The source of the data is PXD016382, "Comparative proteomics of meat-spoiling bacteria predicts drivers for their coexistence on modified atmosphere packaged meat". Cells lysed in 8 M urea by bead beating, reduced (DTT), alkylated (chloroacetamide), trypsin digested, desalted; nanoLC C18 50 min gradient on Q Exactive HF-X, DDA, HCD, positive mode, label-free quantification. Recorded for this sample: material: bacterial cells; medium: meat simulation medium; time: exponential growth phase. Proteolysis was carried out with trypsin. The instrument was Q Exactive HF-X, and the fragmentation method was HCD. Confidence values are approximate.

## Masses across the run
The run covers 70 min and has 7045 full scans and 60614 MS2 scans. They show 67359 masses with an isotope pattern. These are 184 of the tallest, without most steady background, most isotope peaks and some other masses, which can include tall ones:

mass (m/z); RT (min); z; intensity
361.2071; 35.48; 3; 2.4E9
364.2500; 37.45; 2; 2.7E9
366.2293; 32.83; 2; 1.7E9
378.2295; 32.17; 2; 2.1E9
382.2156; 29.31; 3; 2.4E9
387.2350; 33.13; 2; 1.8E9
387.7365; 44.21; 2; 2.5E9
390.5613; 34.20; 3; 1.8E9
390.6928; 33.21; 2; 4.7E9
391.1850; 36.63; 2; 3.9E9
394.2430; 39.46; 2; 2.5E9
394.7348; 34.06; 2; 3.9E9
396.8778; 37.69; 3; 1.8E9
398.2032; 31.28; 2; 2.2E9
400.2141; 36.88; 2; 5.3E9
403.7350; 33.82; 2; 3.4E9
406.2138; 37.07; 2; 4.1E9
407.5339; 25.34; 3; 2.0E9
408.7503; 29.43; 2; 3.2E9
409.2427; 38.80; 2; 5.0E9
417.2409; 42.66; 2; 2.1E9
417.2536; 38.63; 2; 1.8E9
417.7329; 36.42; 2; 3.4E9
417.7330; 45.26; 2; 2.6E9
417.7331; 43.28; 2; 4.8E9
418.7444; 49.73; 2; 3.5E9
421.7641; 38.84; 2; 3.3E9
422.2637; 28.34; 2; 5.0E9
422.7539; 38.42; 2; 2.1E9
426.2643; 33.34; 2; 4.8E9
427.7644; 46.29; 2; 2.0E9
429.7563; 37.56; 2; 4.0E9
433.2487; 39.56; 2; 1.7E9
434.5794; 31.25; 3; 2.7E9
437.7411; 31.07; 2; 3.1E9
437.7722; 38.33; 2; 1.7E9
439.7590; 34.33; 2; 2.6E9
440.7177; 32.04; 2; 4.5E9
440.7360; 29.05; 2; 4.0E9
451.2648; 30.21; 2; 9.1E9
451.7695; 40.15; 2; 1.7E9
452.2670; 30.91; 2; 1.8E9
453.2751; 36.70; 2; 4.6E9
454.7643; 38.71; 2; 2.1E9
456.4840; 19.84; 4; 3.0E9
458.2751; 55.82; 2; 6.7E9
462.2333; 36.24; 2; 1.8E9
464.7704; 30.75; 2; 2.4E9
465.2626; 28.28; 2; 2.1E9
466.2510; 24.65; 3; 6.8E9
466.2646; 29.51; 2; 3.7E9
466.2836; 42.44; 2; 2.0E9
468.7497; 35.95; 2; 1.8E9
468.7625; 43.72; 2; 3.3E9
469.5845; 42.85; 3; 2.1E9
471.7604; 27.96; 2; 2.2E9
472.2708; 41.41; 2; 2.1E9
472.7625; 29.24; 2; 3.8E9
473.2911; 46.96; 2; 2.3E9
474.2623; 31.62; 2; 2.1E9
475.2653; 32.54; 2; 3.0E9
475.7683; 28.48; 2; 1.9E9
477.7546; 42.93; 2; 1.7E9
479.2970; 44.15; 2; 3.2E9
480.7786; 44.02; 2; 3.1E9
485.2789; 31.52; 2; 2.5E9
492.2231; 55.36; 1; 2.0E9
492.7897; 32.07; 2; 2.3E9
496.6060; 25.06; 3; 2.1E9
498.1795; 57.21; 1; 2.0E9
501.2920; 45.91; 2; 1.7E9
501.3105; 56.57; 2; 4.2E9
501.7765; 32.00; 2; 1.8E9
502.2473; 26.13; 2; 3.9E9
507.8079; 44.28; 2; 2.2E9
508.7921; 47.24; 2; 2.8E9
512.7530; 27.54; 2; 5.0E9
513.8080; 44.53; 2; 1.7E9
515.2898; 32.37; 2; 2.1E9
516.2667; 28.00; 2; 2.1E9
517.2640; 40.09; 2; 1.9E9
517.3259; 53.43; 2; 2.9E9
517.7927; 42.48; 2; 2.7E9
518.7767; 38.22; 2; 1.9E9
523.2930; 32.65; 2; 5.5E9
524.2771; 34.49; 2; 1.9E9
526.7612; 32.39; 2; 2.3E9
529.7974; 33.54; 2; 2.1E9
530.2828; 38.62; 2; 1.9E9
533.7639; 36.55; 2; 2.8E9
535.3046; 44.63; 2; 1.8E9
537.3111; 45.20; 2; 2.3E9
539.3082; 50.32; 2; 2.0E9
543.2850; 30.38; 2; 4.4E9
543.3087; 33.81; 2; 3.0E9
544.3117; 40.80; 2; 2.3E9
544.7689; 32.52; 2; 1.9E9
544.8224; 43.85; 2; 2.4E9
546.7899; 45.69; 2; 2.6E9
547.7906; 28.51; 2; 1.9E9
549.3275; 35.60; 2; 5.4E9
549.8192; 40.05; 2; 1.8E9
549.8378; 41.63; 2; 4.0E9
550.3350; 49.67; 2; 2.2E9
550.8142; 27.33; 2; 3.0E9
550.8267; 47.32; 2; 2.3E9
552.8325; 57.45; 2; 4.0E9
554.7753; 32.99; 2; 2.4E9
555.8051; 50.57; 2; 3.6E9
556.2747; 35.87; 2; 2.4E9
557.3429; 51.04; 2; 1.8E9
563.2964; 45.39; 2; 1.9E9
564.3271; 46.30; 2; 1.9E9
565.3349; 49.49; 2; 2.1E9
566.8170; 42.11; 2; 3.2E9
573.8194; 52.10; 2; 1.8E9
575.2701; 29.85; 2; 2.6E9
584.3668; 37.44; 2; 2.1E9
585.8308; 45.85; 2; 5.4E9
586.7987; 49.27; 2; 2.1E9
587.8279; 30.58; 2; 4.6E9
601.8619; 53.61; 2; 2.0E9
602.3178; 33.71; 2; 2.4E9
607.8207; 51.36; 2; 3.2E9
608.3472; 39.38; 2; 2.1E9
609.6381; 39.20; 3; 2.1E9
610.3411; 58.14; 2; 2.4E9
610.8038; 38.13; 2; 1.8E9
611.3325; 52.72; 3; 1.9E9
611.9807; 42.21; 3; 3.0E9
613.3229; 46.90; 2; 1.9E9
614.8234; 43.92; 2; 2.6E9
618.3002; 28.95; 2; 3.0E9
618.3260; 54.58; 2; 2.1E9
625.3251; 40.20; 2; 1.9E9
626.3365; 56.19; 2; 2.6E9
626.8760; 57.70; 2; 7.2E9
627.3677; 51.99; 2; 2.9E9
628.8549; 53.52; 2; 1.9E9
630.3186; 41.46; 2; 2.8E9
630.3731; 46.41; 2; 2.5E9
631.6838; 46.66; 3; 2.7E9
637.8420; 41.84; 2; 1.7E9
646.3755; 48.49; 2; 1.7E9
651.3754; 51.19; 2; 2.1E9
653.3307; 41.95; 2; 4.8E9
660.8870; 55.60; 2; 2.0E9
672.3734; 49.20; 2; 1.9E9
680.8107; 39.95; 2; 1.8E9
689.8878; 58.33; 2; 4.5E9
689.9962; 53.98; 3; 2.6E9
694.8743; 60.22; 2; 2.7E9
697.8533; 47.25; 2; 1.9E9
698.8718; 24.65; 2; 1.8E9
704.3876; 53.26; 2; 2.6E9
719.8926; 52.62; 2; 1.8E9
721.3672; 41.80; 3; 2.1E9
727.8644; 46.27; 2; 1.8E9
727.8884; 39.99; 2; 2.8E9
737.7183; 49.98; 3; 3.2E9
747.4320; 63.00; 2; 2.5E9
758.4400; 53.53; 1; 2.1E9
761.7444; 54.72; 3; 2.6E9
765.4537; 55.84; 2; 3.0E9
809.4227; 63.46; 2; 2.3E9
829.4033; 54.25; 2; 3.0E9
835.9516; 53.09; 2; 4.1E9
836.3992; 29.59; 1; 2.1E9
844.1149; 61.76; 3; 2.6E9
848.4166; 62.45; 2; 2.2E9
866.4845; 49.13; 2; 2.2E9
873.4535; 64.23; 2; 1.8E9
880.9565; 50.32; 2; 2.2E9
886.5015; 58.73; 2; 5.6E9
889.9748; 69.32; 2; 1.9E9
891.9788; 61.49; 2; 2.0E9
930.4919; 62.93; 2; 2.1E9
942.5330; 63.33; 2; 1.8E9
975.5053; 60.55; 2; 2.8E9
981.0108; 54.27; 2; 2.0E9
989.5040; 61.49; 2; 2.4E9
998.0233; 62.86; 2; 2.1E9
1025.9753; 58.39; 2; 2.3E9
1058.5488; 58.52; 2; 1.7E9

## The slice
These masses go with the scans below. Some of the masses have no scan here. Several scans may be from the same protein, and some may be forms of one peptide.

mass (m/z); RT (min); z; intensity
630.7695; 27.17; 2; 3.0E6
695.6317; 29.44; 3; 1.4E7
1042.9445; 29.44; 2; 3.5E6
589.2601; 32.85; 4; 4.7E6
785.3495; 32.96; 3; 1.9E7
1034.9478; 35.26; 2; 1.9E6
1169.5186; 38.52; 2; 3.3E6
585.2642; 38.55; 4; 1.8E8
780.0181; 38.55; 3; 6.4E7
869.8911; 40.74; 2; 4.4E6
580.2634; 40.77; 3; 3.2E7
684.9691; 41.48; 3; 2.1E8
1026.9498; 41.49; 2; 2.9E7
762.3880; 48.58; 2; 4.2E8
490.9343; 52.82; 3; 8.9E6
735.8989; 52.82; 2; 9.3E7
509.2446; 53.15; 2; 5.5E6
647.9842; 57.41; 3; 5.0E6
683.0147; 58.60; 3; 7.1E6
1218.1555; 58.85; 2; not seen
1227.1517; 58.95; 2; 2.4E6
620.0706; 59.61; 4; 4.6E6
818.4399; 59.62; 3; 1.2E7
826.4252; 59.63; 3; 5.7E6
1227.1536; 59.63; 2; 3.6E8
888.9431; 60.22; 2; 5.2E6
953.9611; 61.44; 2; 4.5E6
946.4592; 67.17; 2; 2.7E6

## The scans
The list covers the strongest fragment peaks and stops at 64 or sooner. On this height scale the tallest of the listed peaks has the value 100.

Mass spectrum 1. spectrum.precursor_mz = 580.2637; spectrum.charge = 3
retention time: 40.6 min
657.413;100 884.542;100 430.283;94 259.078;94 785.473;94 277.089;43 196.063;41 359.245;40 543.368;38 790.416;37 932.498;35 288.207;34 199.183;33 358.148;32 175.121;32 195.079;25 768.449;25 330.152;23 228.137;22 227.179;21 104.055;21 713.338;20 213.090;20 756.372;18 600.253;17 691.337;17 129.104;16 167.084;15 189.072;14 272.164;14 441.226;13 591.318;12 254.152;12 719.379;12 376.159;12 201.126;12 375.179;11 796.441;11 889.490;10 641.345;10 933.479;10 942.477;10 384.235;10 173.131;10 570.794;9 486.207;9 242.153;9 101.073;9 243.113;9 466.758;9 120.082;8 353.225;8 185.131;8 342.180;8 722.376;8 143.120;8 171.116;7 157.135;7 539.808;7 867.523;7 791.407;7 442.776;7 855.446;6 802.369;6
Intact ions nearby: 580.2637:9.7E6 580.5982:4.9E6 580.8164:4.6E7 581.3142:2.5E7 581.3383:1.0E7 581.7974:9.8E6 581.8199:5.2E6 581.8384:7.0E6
Peak identities: 101.073 = Imm-Q; 104.055 = Imm-M; 120.082 = Imm-F; 175.121 = y1; 189.072 = b2; 441.226 = y3; 641.345 = y5; 756.372 = y6; 855.446 = y7; 942.477 = y8
Match: MGADFQM(+15.99)SVDSIHER
ID confidence: 90%
Protein: Elongation factor G (fusA, A0A9Q3XSP0)
Probably mixed in: GLTVAQSTDLR/2 at m/z 580.83, with 171.116 = b2; 272.164 = b3; 288.207 = y2; 591.318 = y5; 719.379 = y6; 790.416 = y7; 889.490 = y8

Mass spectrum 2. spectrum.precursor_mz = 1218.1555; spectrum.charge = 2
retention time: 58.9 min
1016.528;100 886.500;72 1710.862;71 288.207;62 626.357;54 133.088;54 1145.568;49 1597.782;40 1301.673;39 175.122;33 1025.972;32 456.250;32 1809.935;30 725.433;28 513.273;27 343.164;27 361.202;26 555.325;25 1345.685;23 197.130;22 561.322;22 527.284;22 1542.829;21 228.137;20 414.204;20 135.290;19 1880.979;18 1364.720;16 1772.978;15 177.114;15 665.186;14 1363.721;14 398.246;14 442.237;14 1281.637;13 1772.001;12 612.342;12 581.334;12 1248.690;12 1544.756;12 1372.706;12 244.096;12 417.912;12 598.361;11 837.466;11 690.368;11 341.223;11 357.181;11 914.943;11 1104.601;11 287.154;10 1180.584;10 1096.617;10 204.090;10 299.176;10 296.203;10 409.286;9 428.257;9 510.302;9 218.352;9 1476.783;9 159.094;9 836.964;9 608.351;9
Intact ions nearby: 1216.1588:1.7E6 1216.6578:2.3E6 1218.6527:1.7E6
Peak identities: 159.094 = Imm-W; 175.122 = y1; 228.137 = internal GAV; 244.096 = internal DGA; 299.176 = internal GAVA; 341.223 = internal AVAV; 343.164 = internal DGAV; 357.181 = internal LDGA; 361.202 = y2; 428.257 = a5; 456.250 = b5; 555.325 = b6; 561.322 = y4; 598.361 = a7; 608.351 = b7-H2O; 626.357 = b7; 690.368 = y5; 725.433 = b8; 1016.528 = y8; 1145.568 = y9; 1301.673 = y11; 1372.706 = y12; 1597.782 = y15; 1710.862 = y16; 1809.935 = y17; 1880.979 = y18
Match: VLDGAVAVLD(-18.01)GAAGVEPQTETVWR
ID confidence: 85%
Alternatives: anything else, 15%
Protein: Elongation factor G (fusA, A0A9Q3XSP0)

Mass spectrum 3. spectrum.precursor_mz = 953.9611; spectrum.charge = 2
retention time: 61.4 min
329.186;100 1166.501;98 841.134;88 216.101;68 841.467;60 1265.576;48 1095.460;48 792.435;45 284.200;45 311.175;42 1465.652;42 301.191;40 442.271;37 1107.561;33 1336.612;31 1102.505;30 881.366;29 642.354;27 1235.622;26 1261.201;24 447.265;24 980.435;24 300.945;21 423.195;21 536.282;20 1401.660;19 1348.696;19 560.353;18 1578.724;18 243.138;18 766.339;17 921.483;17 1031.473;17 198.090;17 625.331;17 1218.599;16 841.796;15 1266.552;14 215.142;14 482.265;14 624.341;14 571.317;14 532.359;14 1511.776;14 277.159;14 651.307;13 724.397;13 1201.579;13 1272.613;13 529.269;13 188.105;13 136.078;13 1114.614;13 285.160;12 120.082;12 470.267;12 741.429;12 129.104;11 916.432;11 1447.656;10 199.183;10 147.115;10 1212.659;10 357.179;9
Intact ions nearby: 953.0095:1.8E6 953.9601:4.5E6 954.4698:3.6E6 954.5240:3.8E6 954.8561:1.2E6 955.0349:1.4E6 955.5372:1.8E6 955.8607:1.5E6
Peak identities: 129.104 = y1-H2O; 147.115 = y1; 188.105 = a2; 198.090 = b2-H2O; 215.142 = internal TL; 216.101 = b2; 243.138 = internal IE; 301.191 = a3; 311.175 = b3-H2O; 329.186 = b3; 357.179 = internal AVAD; 423.195 = y3; 442.271 = b4; 536.282 = y4; 571.317 = b5; 624.341 = b6-H2O; 625.331 = b6-NH3; 642.354 = b6; 651.307 = y5; 724.397 = b7-NH3; 741.429 = b7; 766.339 = y6; 881.366 = y7; 916.432 = y8-CH4SO; 980.435 = y8; 1095.460 = y9; 1102.505 = y10-CH4SO; 1166.501 = y10; 1201.579 = y11-CH4SO; 1265.576 = y11; 1272.613 = y12-CH4SO; 1336.612 = y12; 1401.660 = y13-CH4SO; 1447.656 = y13-H2O; 1465.652 = y13; 1578.724 = y14
Match: NTLIEAVADVDDDLM(+15.99)EK
ID confidence: 99%
Protein: Elongation factor G (fusA, A0A9Q3XSP0)
Probably mixed in: LGILYIQWEPNVTYAK/2 at m/z 954.53, with 284.200 = b3; 482.265 = y4; 560.353 = b5; 792.435 = y7; 921.483 = y8; 1107.561 = y9; 1235.622 = y10; 1511.776 = y12

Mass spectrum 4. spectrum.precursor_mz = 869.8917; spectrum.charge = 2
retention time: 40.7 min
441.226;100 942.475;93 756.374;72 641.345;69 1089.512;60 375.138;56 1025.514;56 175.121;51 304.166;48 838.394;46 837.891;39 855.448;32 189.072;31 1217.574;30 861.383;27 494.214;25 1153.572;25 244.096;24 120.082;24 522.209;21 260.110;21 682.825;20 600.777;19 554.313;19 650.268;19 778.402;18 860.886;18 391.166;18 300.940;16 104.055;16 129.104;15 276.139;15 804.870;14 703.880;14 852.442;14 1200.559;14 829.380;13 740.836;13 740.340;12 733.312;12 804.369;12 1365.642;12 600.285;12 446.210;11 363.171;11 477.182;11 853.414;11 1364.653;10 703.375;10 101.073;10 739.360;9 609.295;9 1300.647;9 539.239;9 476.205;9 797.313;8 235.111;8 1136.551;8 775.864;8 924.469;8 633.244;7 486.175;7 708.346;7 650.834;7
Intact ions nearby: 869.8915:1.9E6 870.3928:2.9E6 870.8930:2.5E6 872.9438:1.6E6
The same neutral mass as scan 1, at another charge and at about the same time. The peaks in common include that scan's b2, y1, y3, y5, y6, y7 and y8.
Peak identities: 101.073 = Imm-Q; 104.055 = Imm-M; 120.082 = Imm-F; 175.121 = y1; 189.072 = b2; 244.096 = internal GAD; 260.110 = b3; 276.139 = internal FQ; 304.166 = y2; 375.138 = b4; 391.166 = internal DFQ; 441.226 = y3; 494.214 = a5; 522.209 = b5; 554.313 = y4; 600.285 = y10-H2O++; 600.777 = y10-NH3++; 609.295 = y10++; 633.244 = b6-NH3; 641.345 = y5; 650.268 = b6; 682.825 = y11++; 733.312 = b7-CH4SO; 740.340 = y12++; 740.836 = y12++ 13C; 756.374 = y6; 775.864 = y13++; 797.313 = b7; 804.369 = y14++; 804.870 = y14++ 13C; 837.891 = prec-CH4SO++; 838.394 = prec-CH4SO++ 13C; 855.448 = y7; 860.886 = prec-H2O++; 861.383 = prec-NH3++; 924.469 = y8-H2O; 942.475 = y8; 1025.514 = y9-CH4SO; 1089.512 = y9; 1153.572 = y10-CH4SO; 1217.574 = y10; 1300.647 = y11-CH4SO; 1364.653 = y11
Match: MGADFQM(+15.99)SVDSIHER
ID confidence: 99%
Protein: Elongation factor G (fusA, A0A9Q3XSP0)

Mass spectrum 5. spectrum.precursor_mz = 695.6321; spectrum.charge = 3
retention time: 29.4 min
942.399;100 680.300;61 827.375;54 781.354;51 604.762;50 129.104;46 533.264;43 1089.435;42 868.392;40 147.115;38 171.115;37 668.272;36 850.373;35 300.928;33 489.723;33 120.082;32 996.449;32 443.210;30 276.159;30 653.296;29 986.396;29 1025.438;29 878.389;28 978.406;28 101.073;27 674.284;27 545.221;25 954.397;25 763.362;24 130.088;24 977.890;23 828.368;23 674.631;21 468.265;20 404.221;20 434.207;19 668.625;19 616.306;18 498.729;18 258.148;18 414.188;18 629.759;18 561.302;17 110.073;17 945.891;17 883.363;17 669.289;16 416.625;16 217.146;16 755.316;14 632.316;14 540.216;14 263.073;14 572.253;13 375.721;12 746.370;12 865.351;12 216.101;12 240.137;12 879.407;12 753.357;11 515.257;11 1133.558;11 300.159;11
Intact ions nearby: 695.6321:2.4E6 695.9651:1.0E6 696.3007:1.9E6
Peak identities: 101.073 = Imm-Q; 110.073 = Imm-H; 120.082 = Imm-F; 129.104 = y1-H2O; 130.088 = y1-NH3; 147.115 = y1; 171.115 = b2; 216.101 = internal SQ; 258.148 = y2-H2O; 263.073 = internal M(+15.99)D; 276.159 = y2; 300.159 = b3; 404.221 = y3; 414.188 = y6++; 489.723 = b10-H2O++; 498.729 = b10++; 515.257 = y4-H2O; 533.264 = y4; 545.221 = y8++; 572.253 = b11++; 616.306 = y5-CH4SO; 629.759 = b12++; 653.296 = b6; 680.300 = y5; 753.357 = a8; 781.354 = b8; 827.375 = y6; 850.373 = b9-H2O; 868.392 = b9; 942.399 = y7; 954.397 = y17-CH4SO++; 977.890 = y17-NH3++; 986.396 = y17++; 996.449 = b10; 1025.438 = y8-CH4SO; 1089.435 = y8
Match: IGETHDGASQM(+15.99)DFM(+15.99)EQEK
ID confidence: 99%
Protein: Elongation factor G (fusA, A0A9Q3XSP0)

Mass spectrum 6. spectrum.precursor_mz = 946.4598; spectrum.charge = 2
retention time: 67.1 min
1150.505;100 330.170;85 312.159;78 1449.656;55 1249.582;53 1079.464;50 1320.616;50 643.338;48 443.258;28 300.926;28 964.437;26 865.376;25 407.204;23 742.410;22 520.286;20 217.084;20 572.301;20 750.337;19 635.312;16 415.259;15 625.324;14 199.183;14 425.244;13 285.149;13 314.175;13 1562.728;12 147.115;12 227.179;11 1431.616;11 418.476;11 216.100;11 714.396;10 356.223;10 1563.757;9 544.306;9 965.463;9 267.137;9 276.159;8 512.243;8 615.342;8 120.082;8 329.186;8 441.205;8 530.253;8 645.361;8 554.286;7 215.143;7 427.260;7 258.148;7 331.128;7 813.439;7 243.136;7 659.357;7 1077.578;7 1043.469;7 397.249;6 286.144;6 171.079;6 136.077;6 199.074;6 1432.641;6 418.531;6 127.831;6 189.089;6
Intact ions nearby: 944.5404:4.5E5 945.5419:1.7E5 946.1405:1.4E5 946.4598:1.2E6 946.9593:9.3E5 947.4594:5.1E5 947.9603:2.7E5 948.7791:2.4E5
Peak identities: 147.115 = y1; 189.089 = a2; 199.074 = b2-H2O; 199.183 = internal LI-CO; 215.143 = internal TL; 217.084 = b2; 227.179 = internal LI; 243.136 = internal IE; 258.148 = y2-H2O; 276.159 = y2; 286.144 = internal VAD; 312.159 = b3-H2O; 314.175 = internal IEA; 330.170 = b3; 356.223 = internal LIE; 407.204 = y3; 415.259 = a4; 425.244 = b4-H2O; 427.260 = internal LIEA; 443.258 = b4; 520.286 = y4; 544.306 = a5; 554.286 = b5-H2O; 572.301 = b5; 615.342 = a6; 625.324 = b6-H2O; 635.312 = y5; 643.338 = b6; 742.410 = b7; 750.337 = y6; 813.439 = b8; 865.376 = y7; 964.437 = y8; 1079.464 = y9; 1150.505 = y10; 1249.582 = y11; 1320.616 = y12; 1431.616 = y13-H2O; 1432.641 = y13-NH3; 1449.656 = y13; 1562.728 = y14
Match: N(+0.98)TLIEAVADVDDDLMEK
ID confidence: 99%
Protein: Elongation factor G (fusA, A0A9Q3XSP0)

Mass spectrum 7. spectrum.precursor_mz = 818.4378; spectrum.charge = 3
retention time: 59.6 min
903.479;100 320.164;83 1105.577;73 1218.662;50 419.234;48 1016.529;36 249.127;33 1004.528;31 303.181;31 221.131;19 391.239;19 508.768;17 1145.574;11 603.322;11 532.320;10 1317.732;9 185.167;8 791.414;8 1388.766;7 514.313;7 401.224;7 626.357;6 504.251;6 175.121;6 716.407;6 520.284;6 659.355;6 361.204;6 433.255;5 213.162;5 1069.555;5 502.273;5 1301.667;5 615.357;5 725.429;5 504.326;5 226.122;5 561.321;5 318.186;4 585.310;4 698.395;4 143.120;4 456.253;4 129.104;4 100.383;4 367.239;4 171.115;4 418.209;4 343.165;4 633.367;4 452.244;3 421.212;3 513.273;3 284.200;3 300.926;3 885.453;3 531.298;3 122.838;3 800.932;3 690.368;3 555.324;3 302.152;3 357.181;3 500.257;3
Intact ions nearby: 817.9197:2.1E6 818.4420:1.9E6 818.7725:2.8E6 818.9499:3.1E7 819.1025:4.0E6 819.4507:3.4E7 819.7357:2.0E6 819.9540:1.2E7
Relative to scan 2, the neutral mass is about 18.00 Da heavier. The peaks in common include scan 2's b8, y1, y2, y4, y5, y8, y9 and y11.
Peak identities: 175.121 = y1; 185.167 = a2; 213.162 = b2; 361.204 = y2; 456.253 = b5; 500.257 = y8-NH3++; 508.768 = y8++; 555.324 = b6; 561.321 = y4; 626.357 = b7; 690.368 = y5; 725.429 = b8; 791.414 = y6; 1016.529 = y8; 1145.574 = y9; 1301.667 = y11
Match: VLDGAVAVLDGAAGVEPQTETVWR
ID confidence: 99%
Protein: Elongation factor G (fusA, A0A9Q3XSP0)
Probably mixed in: TFAVITTPFGALDQR/2 at m/z 818.95, with 249.127 = b2; 303.181 = y2; 320.164 = b3; 418.209 = y3; 419.234 = b4; 531.298 = y4; 532.320 = b5; 633.367 = b6; 659.355 = y6; 903.479 = y8; 1004.528 = y9; 1105.577 = y10; 1218.662 = y11; 1317.732 = y12; 1388.766 = y13

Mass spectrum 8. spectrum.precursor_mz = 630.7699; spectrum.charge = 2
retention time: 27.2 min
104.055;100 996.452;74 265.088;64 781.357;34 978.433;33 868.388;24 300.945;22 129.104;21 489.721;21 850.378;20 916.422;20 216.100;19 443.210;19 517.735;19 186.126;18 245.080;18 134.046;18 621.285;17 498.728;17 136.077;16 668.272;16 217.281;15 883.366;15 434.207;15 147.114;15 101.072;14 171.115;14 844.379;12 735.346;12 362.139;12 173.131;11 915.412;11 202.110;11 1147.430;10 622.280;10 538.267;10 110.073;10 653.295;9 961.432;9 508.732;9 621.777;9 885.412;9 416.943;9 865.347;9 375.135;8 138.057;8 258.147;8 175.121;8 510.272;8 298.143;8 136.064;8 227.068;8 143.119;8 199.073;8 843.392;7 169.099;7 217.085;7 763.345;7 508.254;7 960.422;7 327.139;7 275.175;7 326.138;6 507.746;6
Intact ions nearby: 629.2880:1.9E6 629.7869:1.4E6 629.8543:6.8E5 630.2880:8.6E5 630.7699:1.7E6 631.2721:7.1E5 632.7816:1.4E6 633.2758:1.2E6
Against scan 5, the neutral mass is about 824.35 Da lighter. Shared peaks include scan 5's b2, b6, b8, b9, b10 and b10++. Moved by the same mass: scan 5's y8 to 265.088 (y2 here).
Peak identities: 101.072 = Imm-Q; 104.055 = Imm-M; 110.073 = Imm-H; 134.046 = y1; 143.119 = a2; 171.115 = b2; 216.100 = internal SQ; 265.088 = y2; 375.135 = y3-H2O; 489.721 = b10-H2O++; 498.728 = b10++; 510.272 = a5; 538.267 = b5; 653.295 = b6; 763.345 = b8-H2O; 781.357 = b8; 850.378 = b9-H2O; 868.388 = b9; 978.433 = b10-H2O; 996.452 = b10
Match: IGETHDGASQMD
ID confidence: 99%
Protein: Elongation factor G (fusA, A0A9Q3XSP0)

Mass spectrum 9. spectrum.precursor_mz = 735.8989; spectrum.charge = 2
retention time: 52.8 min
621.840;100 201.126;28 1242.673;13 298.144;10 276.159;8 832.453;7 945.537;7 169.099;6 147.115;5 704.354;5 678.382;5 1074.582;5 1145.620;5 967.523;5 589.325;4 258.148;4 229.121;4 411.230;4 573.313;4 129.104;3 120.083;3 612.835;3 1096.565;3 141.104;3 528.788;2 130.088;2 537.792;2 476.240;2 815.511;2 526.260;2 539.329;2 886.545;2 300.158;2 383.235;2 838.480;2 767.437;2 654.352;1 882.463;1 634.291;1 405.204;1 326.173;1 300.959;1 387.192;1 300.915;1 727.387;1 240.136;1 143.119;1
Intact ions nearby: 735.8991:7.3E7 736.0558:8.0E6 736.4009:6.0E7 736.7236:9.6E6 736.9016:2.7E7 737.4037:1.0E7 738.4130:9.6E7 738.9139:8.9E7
Peak identities: 129.104 = y1-H2O; 130.088 = y1-NH3; 141.104 = internal PA-CO; 147.115 = y1; 169.099 = internal PA; 201.126 = a2; 229.121 = b2; 258.148 = y2-H2O; 276.159 = y2; 298.144 = internal PAE; 300.158 = internal DLA; 326.173 = b3; 387.192 = y3-H2O; 405.204 = y3; 411.230 = internal IPAE; 476.240 = y4; 526.260 = b5; 528.788 = y9-H2O++; 537.792 = y9++; 539.329 = internal PAELK; 573.313 = y10++; 589.325 = y5; 612.835 = y11-H2O++; 621.840 = y11++; 654.352 = internal PAELKD; 678.382 = y12++; 704.354 = y6; 727.387 = prec-NH3++; 767.437 = b7; 832.453 = y7; 882.463 = b8; 945.537 = y8; 1074.582 = y9; 1145.620 = y10; 1242.673 = y11
Match: DIPAELKDLAEEK
ID confidence: 99%
Protein: Elongation factor G (fusA, A0A9Q3XSP0)

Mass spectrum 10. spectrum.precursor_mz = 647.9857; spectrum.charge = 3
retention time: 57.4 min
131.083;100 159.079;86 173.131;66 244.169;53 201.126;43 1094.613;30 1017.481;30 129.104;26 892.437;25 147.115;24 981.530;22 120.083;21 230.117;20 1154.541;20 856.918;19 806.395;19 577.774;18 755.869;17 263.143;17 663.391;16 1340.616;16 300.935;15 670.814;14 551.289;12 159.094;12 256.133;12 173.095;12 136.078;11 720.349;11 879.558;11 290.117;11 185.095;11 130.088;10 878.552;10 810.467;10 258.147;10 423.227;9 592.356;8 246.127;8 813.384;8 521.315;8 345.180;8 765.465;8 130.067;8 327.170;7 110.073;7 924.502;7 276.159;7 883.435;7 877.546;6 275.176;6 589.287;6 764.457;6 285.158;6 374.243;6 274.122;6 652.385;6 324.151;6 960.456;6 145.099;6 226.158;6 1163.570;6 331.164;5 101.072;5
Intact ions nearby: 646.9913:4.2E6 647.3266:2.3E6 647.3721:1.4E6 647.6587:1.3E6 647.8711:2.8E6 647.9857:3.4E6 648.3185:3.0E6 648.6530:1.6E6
Peak identities: 101.072 = Imm-Q; 110.073 = Imm-H; 120.083 = Imm-F; 129.104 = y1-H2O; 130.088 = y1-NH3; 131.083 = a2; 145.099 = internal AT-CO; 147.115 = y1; 159.079 = b2; 159.094 = Imm-W; 173.095 = internal AT; 230.117 = b3; 258.147 = y2-H2O; 276.159 = y2; 324.151 = internal WH; 331.164 = b4; 345.180 = internal AATT; 423.227 = y3; 551.289 = y4; 577.774 = y9++; 670.814 = y10++; 720.349 = y11++; 755.869 = y12++; 806.395 = y13++; 813.384 = y6; 856.918 = y14++; 883.435 = y15-H2O++; 892.437 = y15++; 960.456 = y7; 1017.481 = y8; 1154.541 = y9; 1340.616 = y10
Match: SAATTAVWHGFFDQFEK
ID confidence: 99%
Protein: Elongation factor G (fusA, A0A9Q3XSP0)

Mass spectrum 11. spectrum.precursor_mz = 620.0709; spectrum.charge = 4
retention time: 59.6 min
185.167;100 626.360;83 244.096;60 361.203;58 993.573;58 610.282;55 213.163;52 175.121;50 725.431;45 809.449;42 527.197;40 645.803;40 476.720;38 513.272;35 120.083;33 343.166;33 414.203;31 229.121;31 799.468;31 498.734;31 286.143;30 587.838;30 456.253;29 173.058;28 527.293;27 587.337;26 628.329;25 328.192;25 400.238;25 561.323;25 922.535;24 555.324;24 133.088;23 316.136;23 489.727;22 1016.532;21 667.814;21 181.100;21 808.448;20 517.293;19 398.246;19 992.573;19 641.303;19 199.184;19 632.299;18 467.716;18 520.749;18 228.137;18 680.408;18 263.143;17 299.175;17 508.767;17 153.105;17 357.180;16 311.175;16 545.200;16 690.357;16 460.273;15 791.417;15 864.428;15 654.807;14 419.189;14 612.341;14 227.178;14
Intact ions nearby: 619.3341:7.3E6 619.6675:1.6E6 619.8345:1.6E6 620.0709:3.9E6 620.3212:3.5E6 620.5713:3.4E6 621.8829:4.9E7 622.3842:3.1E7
Compared with scan 7, the neutral mass is about 23.96 Da heavier. Shared peaks include that scan's b7, b8, y1, y2, y4, y6, y8 and y8++.
Peak identities: 175.121 = y1; 185.167 = a2; 213.163 = b2; 228.137 = internal GAV; 244.096 = internal DGA; 286.143 = internal LDG; 299.175 = internal GAVA; 328.192 = b3; 343.166 = internal DGAV; 357.180 = internal LDGA; 361.203 = y2; 456.253 = b5; 460.273 = y3; 508.767 = y8++; 555.324 = b6; 561.323 = y4; 626.360 = b7; 654.807 = y11-NH3++; 725.431 = b8; 791.417 = y6; 1016.532 = y8
Match: VLDGAVAVLDGAAGVEPQTETVWR with an aluminium ion in place of three protons (+23.958 Da); the site is not settled
ID confidence: 90%
Protein: Elongation factor G (fusA, A0A9Q3XSP0)

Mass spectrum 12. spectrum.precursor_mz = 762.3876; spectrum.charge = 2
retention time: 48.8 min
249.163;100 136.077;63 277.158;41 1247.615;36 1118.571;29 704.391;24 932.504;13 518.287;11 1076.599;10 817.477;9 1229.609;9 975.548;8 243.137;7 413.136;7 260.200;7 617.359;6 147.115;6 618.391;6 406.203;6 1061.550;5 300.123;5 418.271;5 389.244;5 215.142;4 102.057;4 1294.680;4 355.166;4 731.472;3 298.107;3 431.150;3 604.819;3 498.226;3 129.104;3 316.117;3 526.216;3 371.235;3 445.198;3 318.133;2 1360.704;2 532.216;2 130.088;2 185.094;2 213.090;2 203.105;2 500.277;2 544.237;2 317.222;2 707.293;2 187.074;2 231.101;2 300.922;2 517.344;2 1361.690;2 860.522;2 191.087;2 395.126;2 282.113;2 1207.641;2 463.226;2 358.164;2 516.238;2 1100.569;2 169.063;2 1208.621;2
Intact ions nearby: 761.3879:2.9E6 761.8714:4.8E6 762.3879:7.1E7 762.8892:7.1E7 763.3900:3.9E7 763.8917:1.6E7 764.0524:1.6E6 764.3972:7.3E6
Peak identities: 102.057 = Imm-E; 129.104 = y1-H2O; 130.088 = y1-NH3; 136.077 = Imm-Y; 147.115 = y1; 169.063 = internal EG-H2O; 187.074 = internal EG; 215.142 = internal LE-CO; 243.137 = internal LE; 249.163 = a2; 260.200 = y2; 277.158 = b2; 298.107 = internal EGE-H2O; 316.117 = internal EGE; 358.164 = internal EDI; 371.235 = y3-H2O; 389.244 = y3; 406.203 = b3; 445.198 = internal EDIS; 463.226 = b4; 500.277 = y4-H2O; 518.287 = y4; 617.359 = y5; 704.391 = y6; 707.293 = b6; 817.477 = y7; 932.504 = y8; 1061.550 = y9; 1100.569 = y10-H2O; 1118.571 = y10; 1229.609 = y11-H2O; 1247.615 = y11; 1360.704 = y12
Match: YLEGEDISVEELK
ID confidence: 99%
Protein: Elongation factor G (fusA, A0A9Q3XSP0)

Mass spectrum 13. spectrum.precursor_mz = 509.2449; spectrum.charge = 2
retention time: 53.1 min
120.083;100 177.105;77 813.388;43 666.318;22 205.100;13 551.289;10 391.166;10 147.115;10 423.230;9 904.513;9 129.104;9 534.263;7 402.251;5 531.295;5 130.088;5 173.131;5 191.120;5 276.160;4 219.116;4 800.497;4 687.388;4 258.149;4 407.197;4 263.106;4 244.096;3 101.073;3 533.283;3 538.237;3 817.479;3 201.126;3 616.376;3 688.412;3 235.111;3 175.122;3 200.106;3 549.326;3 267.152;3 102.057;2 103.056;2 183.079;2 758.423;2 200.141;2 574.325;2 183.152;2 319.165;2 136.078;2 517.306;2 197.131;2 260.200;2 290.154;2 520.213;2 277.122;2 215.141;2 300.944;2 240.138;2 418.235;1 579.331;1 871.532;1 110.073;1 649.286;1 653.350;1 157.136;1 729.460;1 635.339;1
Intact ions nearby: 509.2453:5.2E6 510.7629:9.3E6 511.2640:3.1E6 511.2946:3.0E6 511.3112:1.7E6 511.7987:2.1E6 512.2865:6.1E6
Against scan 10, this peptide measures about 924.46 Da lighter. Shared peaks include that scan's y1, y2, y3, y4 and y6.
Peak identities: 101.073 = Imm-Q; 102.057 = Imm-E; 120.083 = Imm-F; 129.104 = y1-H2O; 130.088 = y1-NH3; 147.115 = y1; 177.105 = a2; 205.100 = b2; 235.111 = internal FD-CO; 244.096 = internal DQ; 258.149 = y2-H2O; 263.106 = internal FD; 276.160 = y2; 277.122 = internal FE; 391.166 = internal FDQ; 407.197 = y6++; 423.230 = y3; 520.213 = internal DQFE; 533.283 = y4-H2O; 534.263 = y4-NH3; 538.237 = internal FFDQ; 551.289 = y4; 649.286 = y5-NH3; 666.318 = y5; 813.388 = y6
Match: GFFDQFEK
ID confidence: 99%
Protein: Elongation factor G (fusA, A0A9Q3XSP0)

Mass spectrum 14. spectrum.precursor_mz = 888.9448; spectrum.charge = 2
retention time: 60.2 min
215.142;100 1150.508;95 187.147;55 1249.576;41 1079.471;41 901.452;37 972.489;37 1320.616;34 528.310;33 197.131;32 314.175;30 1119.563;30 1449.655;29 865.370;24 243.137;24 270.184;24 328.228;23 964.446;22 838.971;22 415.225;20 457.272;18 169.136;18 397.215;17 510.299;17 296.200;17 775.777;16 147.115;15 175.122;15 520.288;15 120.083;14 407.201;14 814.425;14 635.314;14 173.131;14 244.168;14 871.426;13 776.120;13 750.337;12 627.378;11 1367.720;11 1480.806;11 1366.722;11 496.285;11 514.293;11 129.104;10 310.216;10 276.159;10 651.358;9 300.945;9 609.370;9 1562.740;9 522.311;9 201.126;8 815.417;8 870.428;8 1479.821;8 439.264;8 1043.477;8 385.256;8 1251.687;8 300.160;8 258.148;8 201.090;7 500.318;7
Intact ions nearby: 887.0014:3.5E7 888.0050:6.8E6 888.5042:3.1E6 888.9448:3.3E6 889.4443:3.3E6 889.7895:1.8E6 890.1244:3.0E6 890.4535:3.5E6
Against scan 6, this peptide measures about 115.03 Da lighter. The peaks in common include scan 6's y7, y8, y9, y10, y11, y12, y13 and y14. Moved by the same mass: scan 6's b3 to 215.142 (b2 here), b4 to 328.228 (b3 here), b5 to 457.272 (b4 here), b6 to 528.310 (b5 here), b7 to 627.378 (b6 here).
Peak identities: 129.104 = y1-H2O; 147.115 = y1; 187.147 = a2; 197.131 = b2-H2O; 201.090 = internal EA; 215.142 = b2; 243.137 = internal IE; 258.148 = y2-H2O; 276.159 = y2; 300.160 = internal EAV; 310.216 = b3-H2O; 314.175 = internal IEA; 328.228 = b3; 407.201 = y3; 439.264 = b4-H2O; 457.272 = b4; 500.318 = a5; 510.299 = b5-H2O; 520.288 = y4; 528.310 = b5; 609.370 = b6-H2O; 627.378 = b6; 635.314 = y5; 750.337 = y6; 865.370 = y7; 964.446 = y8; 1079.471 = y9; 1150.508 = y10; 1249.576 = y11; 1320.616 = y12; 1449.655 = y13; 1562.740 = y14
Match: TLIEAVADVDDDLMEK
ID confidence: 99%
Protein: Elongation factor G (fusA, A0A9Q3XSP0)

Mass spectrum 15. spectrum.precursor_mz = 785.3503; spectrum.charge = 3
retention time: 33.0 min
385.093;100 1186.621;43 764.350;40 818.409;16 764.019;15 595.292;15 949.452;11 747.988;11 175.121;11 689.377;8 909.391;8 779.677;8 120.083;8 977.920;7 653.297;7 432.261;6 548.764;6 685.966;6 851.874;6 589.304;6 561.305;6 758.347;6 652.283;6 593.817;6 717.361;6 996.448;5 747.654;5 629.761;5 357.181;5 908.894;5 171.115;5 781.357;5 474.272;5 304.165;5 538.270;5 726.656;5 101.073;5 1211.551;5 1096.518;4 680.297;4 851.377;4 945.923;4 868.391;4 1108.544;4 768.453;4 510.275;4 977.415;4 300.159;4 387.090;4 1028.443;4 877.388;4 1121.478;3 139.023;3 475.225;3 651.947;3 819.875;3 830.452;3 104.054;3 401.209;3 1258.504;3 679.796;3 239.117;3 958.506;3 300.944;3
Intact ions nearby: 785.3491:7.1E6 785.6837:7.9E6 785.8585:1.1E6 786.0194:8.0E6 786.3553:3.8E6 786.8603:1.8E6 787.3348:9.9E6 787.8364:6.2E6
Relative to scan 5, this peptide measures about 269.15 Da heavier. Recurring here: that scan's b2, b3, b6, b8, b9, b10 and b12++. Moved by the same mass, divided by the ion's charge: that scan's y5 to 949.452 (y7 here), y6 to 1096.518 (y8 here), y6++ to 548.764 (y8++ here), y7 to 1211.551 (y9 here), y8++ to 679.796 (y10++ here).
Peak identities: 101.073 = Imm-Q; 104.054 = Imm-M; 120.083 = Imm-F; 171.115 = b2; 175.121 = y1; 300.159 = b3; 304.165 = y2; 401.209 = b4; 432.261 = y3; 475.225 = y7++; 510.275 = a5; 538.270 = b5; 548.764 = y8++; 561.305 = y4; 629.761 = b12++; 653.297 = b6; 679.796 = y10++; 680.297 = y10++ 13C; 747.654 = y19+++; 747.988 = y19+++ 13C; 764.019 = prec-CH4SO+++; 764.350 = prec-CH4SO+++ 13C; 779.677 = prec-NH3+++; 781.357 = b8; 818.409 = y6; 851.377 = y14++; 851.874 = y14++ 13C; 868.391 = b9; 908.894 = y15++; 909.391 = y15++ 13C; 949.452 = y7; 977.415 = y16++; 977.920 = y16++ 13C; 996.448 = b10; 1096.518 = y8; 1211.551 = y9; 1258.504 = b12
Match: IGETHDGASQM(+15.99)DFMEQEKER
ID confidence: 99%
Protein: Elongation factor G (fusA, A0A9Q3XSP0)

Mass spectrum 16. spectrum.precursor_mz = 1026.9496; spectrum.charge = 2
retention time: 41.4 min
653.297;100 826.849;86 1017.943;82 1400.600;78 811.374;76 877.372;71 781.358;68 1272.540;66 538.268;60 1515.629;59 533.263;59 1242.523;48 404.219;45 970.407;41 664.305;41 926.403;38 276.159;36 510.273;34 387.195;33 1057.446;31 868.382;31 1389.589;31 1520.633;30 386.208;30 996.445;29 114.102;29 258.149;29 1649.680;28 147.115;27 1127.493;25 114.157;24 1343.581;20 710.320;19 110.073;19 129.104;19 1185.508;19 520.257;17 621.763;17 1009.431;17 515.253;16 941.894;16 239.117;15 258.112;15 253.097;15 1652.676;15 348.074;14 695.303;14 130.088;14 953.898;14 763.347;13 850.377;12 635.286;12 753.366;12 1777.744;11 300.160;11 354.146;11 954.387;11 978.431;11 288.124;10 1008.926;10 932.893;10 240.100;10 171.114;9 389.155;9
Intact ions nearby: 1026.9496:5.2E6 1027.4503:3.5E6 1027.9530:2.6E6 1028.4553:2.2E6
Relative to scan 5, this peptide measures about 31.99 Da lighter. The peaks in common include scan 5's b3, b6, b8, b10, y1, y2, y3 and y4. Moved by the same mass, divided by the ion's charge: scan 5's y8 to 1057.446, y17++ to 970.407.
Peak identities: 110.073 = Imm-H; 129.104 = y1-H2O; 130.088 = y1-NH3; 147.115 = y1; 171.114 = b2; 239.117 = internal TH; 240.100 = internal EQ-H2O; 253.097 = internal HD; 258.112 = internal EQ; 258.149 = y2-H2O; 276.159 = y2; 288.124 = internal GET; 300.160 = b3; 354.146 = internal THD; 386.208 = y3-H2O; 387.195 = y3-NH3; 389.155 = internal MEQ; 404.219 = y3; 510.273 = a5; 515.253 = y4-H2O; 520.257 = b5-H2O; 533.263 = y4; 538.268 = b5; 621.763 = b12++; 635.286 = b6-H2O; 653.297 = b6; 664.305 = y5; 695.303 = b13++; 710.320 = b7; 753.366 = a8; 763.347 = b8-H2O; 781.358 = b8; 811.374 = y6; 826.849 = y14++; 850.377 = b9-H2O; 877.372 = y15++; 926.403 = y7; 932.893 = y16-H2O++; 941.894 = y16++; 953.898 = b17++; 970.407 = y17++; 978.431 = b10-H2O; 996.445 = b10; 1017.943 = prec-H2O++; 1057.446 = y8; 1127.493 = b11; 1185.508 = y9; 1242.523 = b12; 1272.540 = y10; 1343.581 = y11; 1389.589 = b13; 1400.600 = y12; 1515.629 = y13; 1520.633 = b14; 1649.680 = b15; 1652.676 = y14; 1777.744 = b16
Match: IGETHDGASQMDFMEQEK
ID confidence: 99%
Protein: Elongation factor G (fusA, A0A9Q3XSP0)

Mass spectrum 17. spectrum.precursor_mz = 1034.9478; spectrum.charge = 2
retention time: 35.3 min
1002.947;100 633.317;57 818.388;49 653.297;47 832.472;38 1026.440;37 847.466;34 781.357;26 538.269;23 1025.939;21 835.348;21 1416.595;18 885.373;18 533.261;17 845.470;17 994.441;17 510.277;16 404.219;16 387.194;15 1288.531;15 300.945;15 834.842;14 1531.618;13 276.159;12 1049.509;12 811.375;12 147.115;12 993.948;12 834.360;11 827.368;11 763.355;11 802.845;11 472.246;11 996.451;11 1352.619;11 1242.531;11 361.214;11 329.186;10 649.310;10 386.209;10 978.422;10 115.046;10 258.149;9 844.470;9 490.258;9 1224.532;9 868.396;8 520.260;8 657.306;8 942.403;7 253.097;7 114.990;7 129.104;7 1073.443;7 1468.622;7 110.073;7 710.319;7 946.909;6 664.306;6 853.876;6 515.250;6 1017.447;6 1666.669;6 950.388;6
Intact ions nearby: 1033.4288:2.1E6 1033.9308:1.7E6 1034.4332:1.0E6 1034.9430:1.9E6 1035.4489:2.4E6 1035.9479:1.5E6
Against scan 5, the neutral mass is about 15.99 Da lighter. Recurring here: scan 5's b6, b8, b9, b10, y1, y2, y3 and y4. Moved by the same mass: scan 5's y5 to 664.306, y6 to 811.375, y8 to 1073.443.
Peak identities: 110.073 = Imm-H; 129.104 = y1-H2O; 147.115 = y1; 258.149 = y2-H2O; 276.159 = y2; 386.209 = y3-H2O; 387.194 = y3-NH3; 404.219 = y3; 510.277 = a5; 515.250 = y4-H2O; 520.260 = b5-H2O; 533.261 = y4; 538.269 = b5; 653.297 = b6; 664.306 = y5; 710.319 = b7; 781.357 = b8; 802.845 = y14-CH4SO++; 811.375 = y6; 834.842 = y14++; 835.348 = y14++ 13C; 868.396 = b9; 885.373 = y15++; 996.451 = b10; 1002.947 = prec-CH4SO++; 1025.939 = prec-H2O++; 1026.440 = prec-NH3++; 1073.443 = y8; 1224.532 = y10-CH4SO; 1288.531 = y10; 1416.595 = y12; 1531.618 = y13
Match: IGETHDGASQM(+15.99)DFMEQEK
ID confidence: 80%
Alternatives: IGETHDGASQMDFM(+15.99)EQEK, 20%
Protein: Elongation factor G (fusA, A0A9Q3XSP0)

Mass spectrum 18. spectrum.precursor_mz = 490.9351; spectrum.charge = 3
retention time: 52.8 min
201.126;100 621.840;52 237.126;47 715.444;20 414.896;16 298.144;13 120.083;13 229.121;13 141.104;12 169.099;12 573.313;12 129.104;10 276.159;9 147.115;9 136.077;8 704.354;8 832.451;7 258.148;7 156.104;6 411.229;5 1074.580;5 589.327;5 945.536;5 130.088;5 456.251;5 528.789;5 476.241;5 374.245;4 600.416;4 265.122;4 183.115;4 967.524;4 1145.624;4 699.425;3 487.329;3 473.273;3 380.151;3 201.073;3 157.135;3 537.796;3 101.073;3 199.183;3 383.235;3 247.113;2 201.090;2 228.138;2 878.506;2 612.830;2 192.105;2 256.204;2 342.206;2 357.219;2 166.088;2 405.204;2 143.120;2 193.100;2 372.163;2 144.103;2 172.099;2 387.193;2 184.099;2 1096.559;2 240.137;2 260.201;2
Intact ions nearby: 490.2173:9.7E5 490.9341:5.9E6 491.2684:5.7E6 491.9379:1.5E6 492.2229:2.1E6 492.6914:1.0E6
Same neutral mass as scan 9, in a different charge state and at about the same time. Shared peaks include scan 9's y6, y7, y8, y9, y9++, y10, y10++ and y11++.
Peak identities: 129.104 = y1-H2O; 130.088 = y1-NH3; 141.104 = internal PA-CO; 147.115 = y1; 169.099 = internal PA; 201.090 = internal AE; 201.126 = a2; 229.121 = b2; 258.148 = y2-H2O; 276.159 = y2; 298.144 = internal PAE; 357.219 = internal LKD; 387.193 = y3-H2O; 405.204 = y3; 411.229 = internal IPAE; 414.896 = y11+++; 473.273 = y8++; 476.241 = y4; 528.789 = y9-H2O++; 537.796 = y9++; 573.313 = y10++; 589.327 = y5; 612.830 = y11-H2O++; 621.840 = y11++; 704.354 = y6; 832.451 = y7; 945.536 = y8; 1074.580 = y9; 1145.624 = y10
Match: DIPAELKDLAEEK
ID confidence: 99%
Protein: Elongation factor G (fusA, A0A9Q3XSP0)

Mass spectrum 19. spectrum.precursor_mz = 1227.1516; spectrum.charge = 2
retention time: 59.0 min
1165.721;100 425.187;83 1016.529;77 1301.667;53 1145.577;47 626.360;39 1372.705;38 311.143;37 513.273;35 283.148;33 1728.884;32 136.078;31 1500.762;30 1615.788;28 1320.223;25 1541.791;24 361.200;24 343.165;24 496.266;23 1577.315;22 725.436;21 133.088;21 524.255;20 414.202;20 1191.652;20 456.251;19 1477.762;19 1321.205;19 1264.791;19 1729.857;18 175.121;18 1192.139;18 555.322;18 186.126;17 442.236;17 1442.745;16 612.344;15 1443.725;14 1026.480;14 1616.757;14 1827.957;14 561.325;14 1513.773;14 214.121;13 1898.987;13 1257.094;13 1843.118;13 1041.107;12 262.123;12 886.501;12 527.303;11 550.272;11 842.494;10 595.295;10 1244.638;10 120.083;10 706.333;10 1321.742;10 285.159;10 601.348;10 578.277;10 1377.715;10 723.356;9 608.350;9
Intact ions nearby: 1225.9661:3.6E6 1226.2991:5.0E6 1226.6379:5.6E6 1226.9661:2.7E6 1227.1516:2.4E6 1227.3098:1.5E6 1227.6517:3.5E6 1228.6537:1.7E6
Same neutral mass as scan 7, in a different charge state. The peaks in common include scan 7's b7, b8, y1, y2, y4, y8, y9 and y11.
Peak identities: 175.121 = y1; 343.165 = internal DGAV; 361.200 = y2; 456.251 = b5; 555.322 = b6; 561.325 = y4; 608.350 = b7-H2O; 626.360 = b7; 725.436 = b8; 1016.529 = y8; 1145.577 = y9; 1191.652 = b14-H2O; 1244.638 = y10; 1301.667 = y11; 1372.705 = y12; 1443.725 = y13; 1500.762 = y14; 1615.788 = y15; 1728.884 = y16; 1827.957 = y17; 1898.987 = y18
Match: VLDGAVAVLDGAAGVEPQTETVWR
ID confidence: 99%
Protein: Elongation factor G (fusA, A0A9Q3XSP0)
Probably mixed in: YFNVAGAAEDGSIGEDHTPETHLVPIILQAGLGQR/3 at m/z 1225.97, with 311.143 = b2; 425.187 = b3; 524.255 = b4; 595.295 = b5; 601.348 = y6; 723.356 = b7; 842.494 = y8; 1165.721 = y11; 1264.791 = y12

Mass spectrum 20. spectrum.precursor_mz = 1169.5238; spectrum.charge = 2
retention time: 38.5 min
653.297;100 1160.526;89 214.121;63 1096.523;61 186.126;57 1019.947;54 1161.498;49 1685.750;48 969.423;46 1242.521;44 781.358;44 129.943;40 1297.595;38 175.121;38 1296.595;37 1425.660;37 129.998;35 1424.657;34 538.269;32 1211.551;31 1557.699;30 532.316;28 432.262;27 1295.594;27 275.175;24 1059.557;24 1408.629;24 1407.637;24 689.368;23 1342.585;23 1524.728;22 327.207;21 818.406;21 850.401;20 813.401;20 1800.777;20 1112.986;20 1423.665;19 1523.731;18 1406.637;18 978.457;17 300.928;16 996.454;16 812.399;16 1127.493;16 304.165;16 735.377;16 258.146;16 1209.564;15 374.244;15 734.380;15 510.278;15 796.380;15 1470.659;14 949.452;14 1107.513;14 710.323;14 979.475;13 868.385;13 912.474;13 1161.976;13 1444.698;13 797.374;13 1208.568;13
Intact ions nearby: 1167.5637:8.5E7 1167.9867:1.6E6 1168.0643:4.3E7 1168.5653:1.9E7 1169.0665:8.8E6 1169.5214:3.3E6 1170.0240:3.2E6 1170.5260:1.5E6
Compared with scan 15, this peptide measures about 16.00 Da lighter. Shared peaks include that scan's b10, y1, y2, y3, y6, y7, y8 and y9. Shifted by that mass, divided by the ion's charge: scan 15's b12 to 1242.521, y16++ to 969.423.
Peak identities: 175.121 = y1; 304.165 = y2; 432.262 = y3; 538.269 = b5; 653.297 = b6; 689.368 = y5; 710.323 = b7; 781.358 = b8; 818.406 = y6; 868.385 = b9; 949.452 = y7; 969.423 = y16++; 996.454 = b10; 1019.947 = y17++; 1096.523 = y8; 1112.986 = y19++; 1127.493 = b11; 1160.526 = prec-H2O++; 1211.551 = y9; 1242.521 = b12; 1342.585 = y10; 1470.659 = y11; 1557.699 = y12; 1685.750 = y14; 1800.777 = y15
Match: IGETHDGASQMDFMEQEKER
ID confidence: 99%
Protein: Elongation factor G (fusA, A0A9Q3XSP0)

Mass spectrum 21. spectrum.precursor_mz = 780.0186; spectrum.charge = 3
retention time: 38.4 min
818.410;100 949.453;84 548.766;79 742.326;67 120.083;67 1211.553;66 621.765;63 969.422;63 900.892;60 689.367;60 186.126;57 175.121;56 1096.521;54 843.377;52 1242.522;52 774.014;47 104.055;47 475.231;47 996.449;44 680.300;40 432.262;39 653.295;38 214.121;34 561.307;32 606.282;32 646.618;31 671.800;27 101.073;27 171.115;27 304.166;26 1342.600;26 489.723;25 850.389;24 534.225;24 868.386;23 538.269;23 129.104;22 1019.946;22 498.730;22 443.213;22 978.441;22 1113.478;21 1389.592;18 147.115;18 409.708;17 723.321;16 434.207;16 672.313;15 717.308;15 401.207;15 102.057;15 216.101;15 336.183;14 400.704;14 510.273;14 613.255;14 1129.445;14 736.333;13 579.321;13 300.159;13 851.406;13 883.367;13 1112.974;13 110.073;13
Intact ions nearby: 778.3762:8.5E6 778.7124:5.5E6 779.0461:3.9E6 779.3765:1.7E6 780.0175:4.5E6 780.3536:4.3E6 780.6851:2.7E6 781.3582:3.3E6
The same neutral mass as scan 20, in a different charge state and at about the same time. Shared peaks include scan 20's y6, y7, y8, y9, y10, y16++, y17++ and y19++.
Peak identities: 101.073 = Imm-Q; 102.057 = Imm-E; 104.055 = Imm-M; 110.073 = Imm-H; 120.083 = Imm-F; 171.115 = b2; 175.121 = y1; 216.101 = internal SQ; 300.159 = b3; 304.166 = y2; 336.183 = y5-H2O++; 400.704 = y6-H2O++; 401.207 = b4; 409.708 = y6++; 432.262 = y3; 475.231 = y7++; 489.723 = b10-H2O++; 498.730 = b10++; 510.273 = a5; 538.269 = b5; 548.766 = y8++; 561.307 = y4; 606.282 = y9++; 613.255 = b12-NH3++; 621.765 = b12++; 653.295 = b6; 671.800 = y10++; 680.300 = y17+++; 689.367 = y5; 742.326 = y19+++; 774.014 = prec-H2O+++; 818.410 = y6; 843.377 = y14++; 868.386 = b9; 900.892 = y15++; 949.453 = y7; 969.422 = y16++; 978.441 = b10-H2O; 996.449 = b10; 1019.946 = y17++; 1096.521 = y8; 1112.974 = y19++; 1113.478 = y19++ 13C; 1211.553 = y9; 1242.522 = b12; 1342.600 = y10; 1389.592 = b13
Match: IGETHDGASQMDFMEQEKER
ID confidence: 99%
Protein: Elongation factor G (fusA, A0A9Q3XSP0)

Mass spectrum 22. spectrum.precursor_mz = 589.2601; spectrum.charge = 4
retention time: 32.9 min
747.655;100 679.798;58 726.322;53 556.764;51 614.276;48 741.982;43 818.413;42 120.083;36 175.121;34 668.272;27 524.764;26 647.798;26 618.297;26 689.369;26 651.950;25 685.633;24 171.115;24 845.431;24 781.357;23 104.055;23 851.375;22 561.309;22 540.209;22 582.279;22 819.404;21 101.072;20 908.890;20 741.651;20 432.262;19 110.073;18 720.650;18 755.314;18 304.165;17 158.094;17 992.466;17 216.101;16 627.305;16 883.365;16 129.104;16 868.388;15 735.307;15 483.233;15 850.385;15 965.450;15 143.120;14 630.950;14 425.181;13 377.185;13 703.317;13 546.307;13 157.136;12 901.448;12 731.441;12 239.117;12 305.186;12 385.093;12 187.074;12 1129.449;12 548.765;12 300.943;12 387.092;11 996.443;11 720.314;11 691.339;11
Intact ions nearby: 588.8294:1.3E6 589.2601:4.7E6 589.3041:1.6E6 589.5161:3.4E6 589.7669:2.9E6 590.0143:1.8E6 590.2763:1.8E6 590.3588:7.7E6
The same neutral mass as scan 15, at another charge and at about the same time. A modification may sit on another residue here, which would move the fragments between the two sites. Shared peaks include that scan's y2, y3, y4, y6, y10++, y14++, y15++ and y19+++.
Peak identities: 101.072 = Imm-Q; 104.055 = Imm-M; 110.073 = Imm-H; 120.083 = Imm-F; 143.120 = a2; 158.094 = y1-NH3; 171.115 = b2; 175.121 = y1; 187.074 = internal GE; 216.101 = internal SQ; 239.117 = internal TH; 304.165 = y2; 425.181 = internal GETH; 432.262 = y3; 483.233 = y7++; 524.764 = y8-CH4SO++; 556.764 = y8++; 561.309 = y4; 582.279 = y9-CH4SO++; 614.276 = y9++; 647.798 = y10-CH4SO++; 651.950 = y16+++; 679.798 = y10++; 685.633 = y17+++; 689.369 = y5; 747.655 = y19+++; 781.357 = b8; 818.413 = y6; 850.385 = b9-H2O; 851.375 = y14++; 868.388 = b9; 901.448 = y7-CH4SO; 908.890 = y15++; 965.450 = y7; 996.443 = b10
Match: IGETHDGASQMDFM(+15.99)EQEKER
ID confidence: 90%
Protein: Elongation factor G (fusA, A0A9Q3XSP0)

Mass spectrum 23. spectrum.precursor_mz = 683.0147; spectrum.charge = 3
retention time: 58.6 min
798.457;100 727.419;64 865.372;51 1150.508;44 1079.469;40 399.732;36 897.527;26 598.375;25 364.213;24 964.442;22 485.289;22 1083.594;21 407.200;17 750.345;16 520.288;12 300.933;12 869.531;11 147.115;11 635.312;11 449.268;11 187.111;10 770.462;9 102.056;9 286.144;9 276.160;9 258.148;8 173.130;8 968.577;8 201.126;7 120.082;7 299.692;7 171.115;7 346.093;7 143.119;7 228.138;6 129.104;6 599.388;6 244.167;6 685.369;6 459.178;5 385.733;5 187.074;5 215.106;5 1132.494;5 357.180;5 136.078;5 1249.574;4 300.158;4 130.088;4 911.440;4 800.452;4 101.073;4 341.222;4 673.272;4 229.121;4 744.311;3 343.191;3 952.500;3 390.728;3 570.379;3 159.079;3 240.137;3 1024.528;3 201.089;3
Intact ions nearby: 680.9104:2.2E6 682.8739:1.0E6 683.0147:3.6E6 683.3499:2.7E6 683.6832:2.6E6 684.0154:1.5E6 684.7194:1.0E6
Against scan 14, this peptide measures about 270.15 Da heavier. Recurring here: scan 14's y4, y5, y6, y7, y8, y9, y10 and y11. Moved by the same mass: that scan's b2 to 485.289 (b4 here), b3 to 598.375 (b5 here), b4 to 727.419 (b6 here), b5 to 798.457 (b7 here), b6 to 897.527 (b8 here).
Peak identities: 102.056 = Imm-E; 129.104 = y1-H2O; 130.088 = y1-NH3; 143.119 = internal AV-CO; 147.115 = y1; 159.079 = internal AD-CO; 171.115 = internal AV; 187.074 = internal AD; 187.111 = internal DV-CO; 201.089 = internal EA; 201.126 = internal DL-CO; 215.106 = internal DV; 229.121 = internal DL; 258.148 = y2-H2O; 276.160 = y2; 286.144 = internal VAD; 299.692 = b5++; 300.158 = internal EAV; 346.093 = internal DDD; 357.180 = internal AVAD; 364.213 = b6++; 390.728 = b7-H2O++; 399.732 = b7++; 407.200 = y3; 449.268 = b8++; 459.178 = internal DDDL; 485.289 = b4; 520.288 = y4; 570.379 = a5; 598.375 = b5; 635.312 = y5; 727.419 = b6; 750.345 = y6; 770.462 = a7; 798.457 = b7; 865.372 = y7; 869.531 = a8; 897.527 = b8; 964.442 = y8; 1079.469 = y9; 1083.594 = b10; 1132.494 = y10-H2O; 1150.508 = y10; 1249.574 = y11
Match: RNTLIEAVADVDDDLMEK
ID confidence: 99%
Protein: Elongation factor G (fusA, A0A9Q3XSP0)

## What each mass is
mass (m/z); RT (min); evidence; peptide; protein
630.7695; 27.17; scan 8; IGETHDGASQMD; fusA
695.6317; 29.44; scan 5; IGETHDGASQM(+15.99)DFM(+15.99)EQEK; fusA
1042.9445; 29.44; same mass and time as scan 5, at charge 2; IGETHDGASQM(+15.99)DFM(+15.99)EQEK; fusA
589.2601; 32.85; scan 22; IGETHDGASQMDFM(+15.99)EQEKER; fusA
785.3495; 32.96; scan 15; IGETHDGASQM(+15.99)DFMEQEKER; fusA
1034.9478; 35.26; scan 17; IGETHDGASQM(+15.99)DFMEQEK (site uncertain); fusA
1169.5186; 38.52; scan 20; IGETHDGASQMDFMEQEKER; fusA
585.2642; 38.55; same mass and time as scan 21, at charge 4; IGETHDGASQMDFMEQEKER; fusA
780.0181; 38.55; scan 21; IGETHDGASQMDFMEQEKER; fusA
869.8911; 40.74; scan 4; MGADFQM(+15.99)SVDSIHER; fusA
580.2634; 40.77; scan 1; MGADFQM(+15.99)SVDSIHER; fusA
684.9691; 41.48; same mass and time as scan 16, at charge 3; IGETHDGASQMDFMEQEK; fusA
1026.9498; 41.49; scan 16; IGETHDGASQMDFMEQEK; fusA
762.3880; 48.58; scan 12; YLEGEDISVEELK; fusA
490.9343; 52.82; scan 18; DIPAELKDLAEEK; fusA
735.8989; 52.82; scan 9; DIPAELKDLAEEK; fusA
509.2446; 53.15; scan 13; GFFDQFEK; fusA
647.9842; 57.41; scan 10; SAATTAVWHGFFDQFEK; fusA
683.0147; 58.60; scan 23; RNTLIEAVADVDDDLMEK; fusA
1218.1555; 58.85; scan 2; VLDGAVAVLD(-18.01)GAAGVEPQTETVWR; fusA
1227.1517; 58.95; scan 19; VLDGAVAVLDGAAGVEPQTETVWR; fusA
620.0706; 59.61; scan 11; VLDGAVAVLDGAAGVEPQTETVWR plus an aluminium ion in place of three protons (+23.958 Da), site not determined; fusA
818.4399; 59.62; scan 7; VLDGAVAVLDGAAGVEPQTETVWR; fusA
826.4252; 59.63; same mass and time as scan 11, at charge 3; VLDGAVAVLDGAAGVEPQTETVWR with an aluminium ion in place of three protons (+23.958 Da); the site is not settled; fusA
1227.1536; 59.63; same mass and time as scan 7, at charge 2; VLDGAVAVLDGAAGVEPQTETVWR; fusA
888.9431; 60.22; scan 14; TLIEAVADVDDDLMEK; fusA
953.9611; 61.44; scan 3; NTLIEAVADVDDDLM(+15.99)EK; fusA
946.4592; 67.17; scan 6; N(+0.98)TLIEAVADVDDDLMEK; fusA

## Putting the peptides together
- Scans 1, 2, 3, 4, 5, 6, 7, 8, 9, 10, 11, 12, 13, 14, 15, 16, 17, 18, 19, 20, 21, 22 and 23: 12 peptides of Elongation factor G (fusA, A0A9Q3XSP0). These scans cover residues 41-60, 66-82, 108-131, 150-164 and 208-251 of its 703 residues.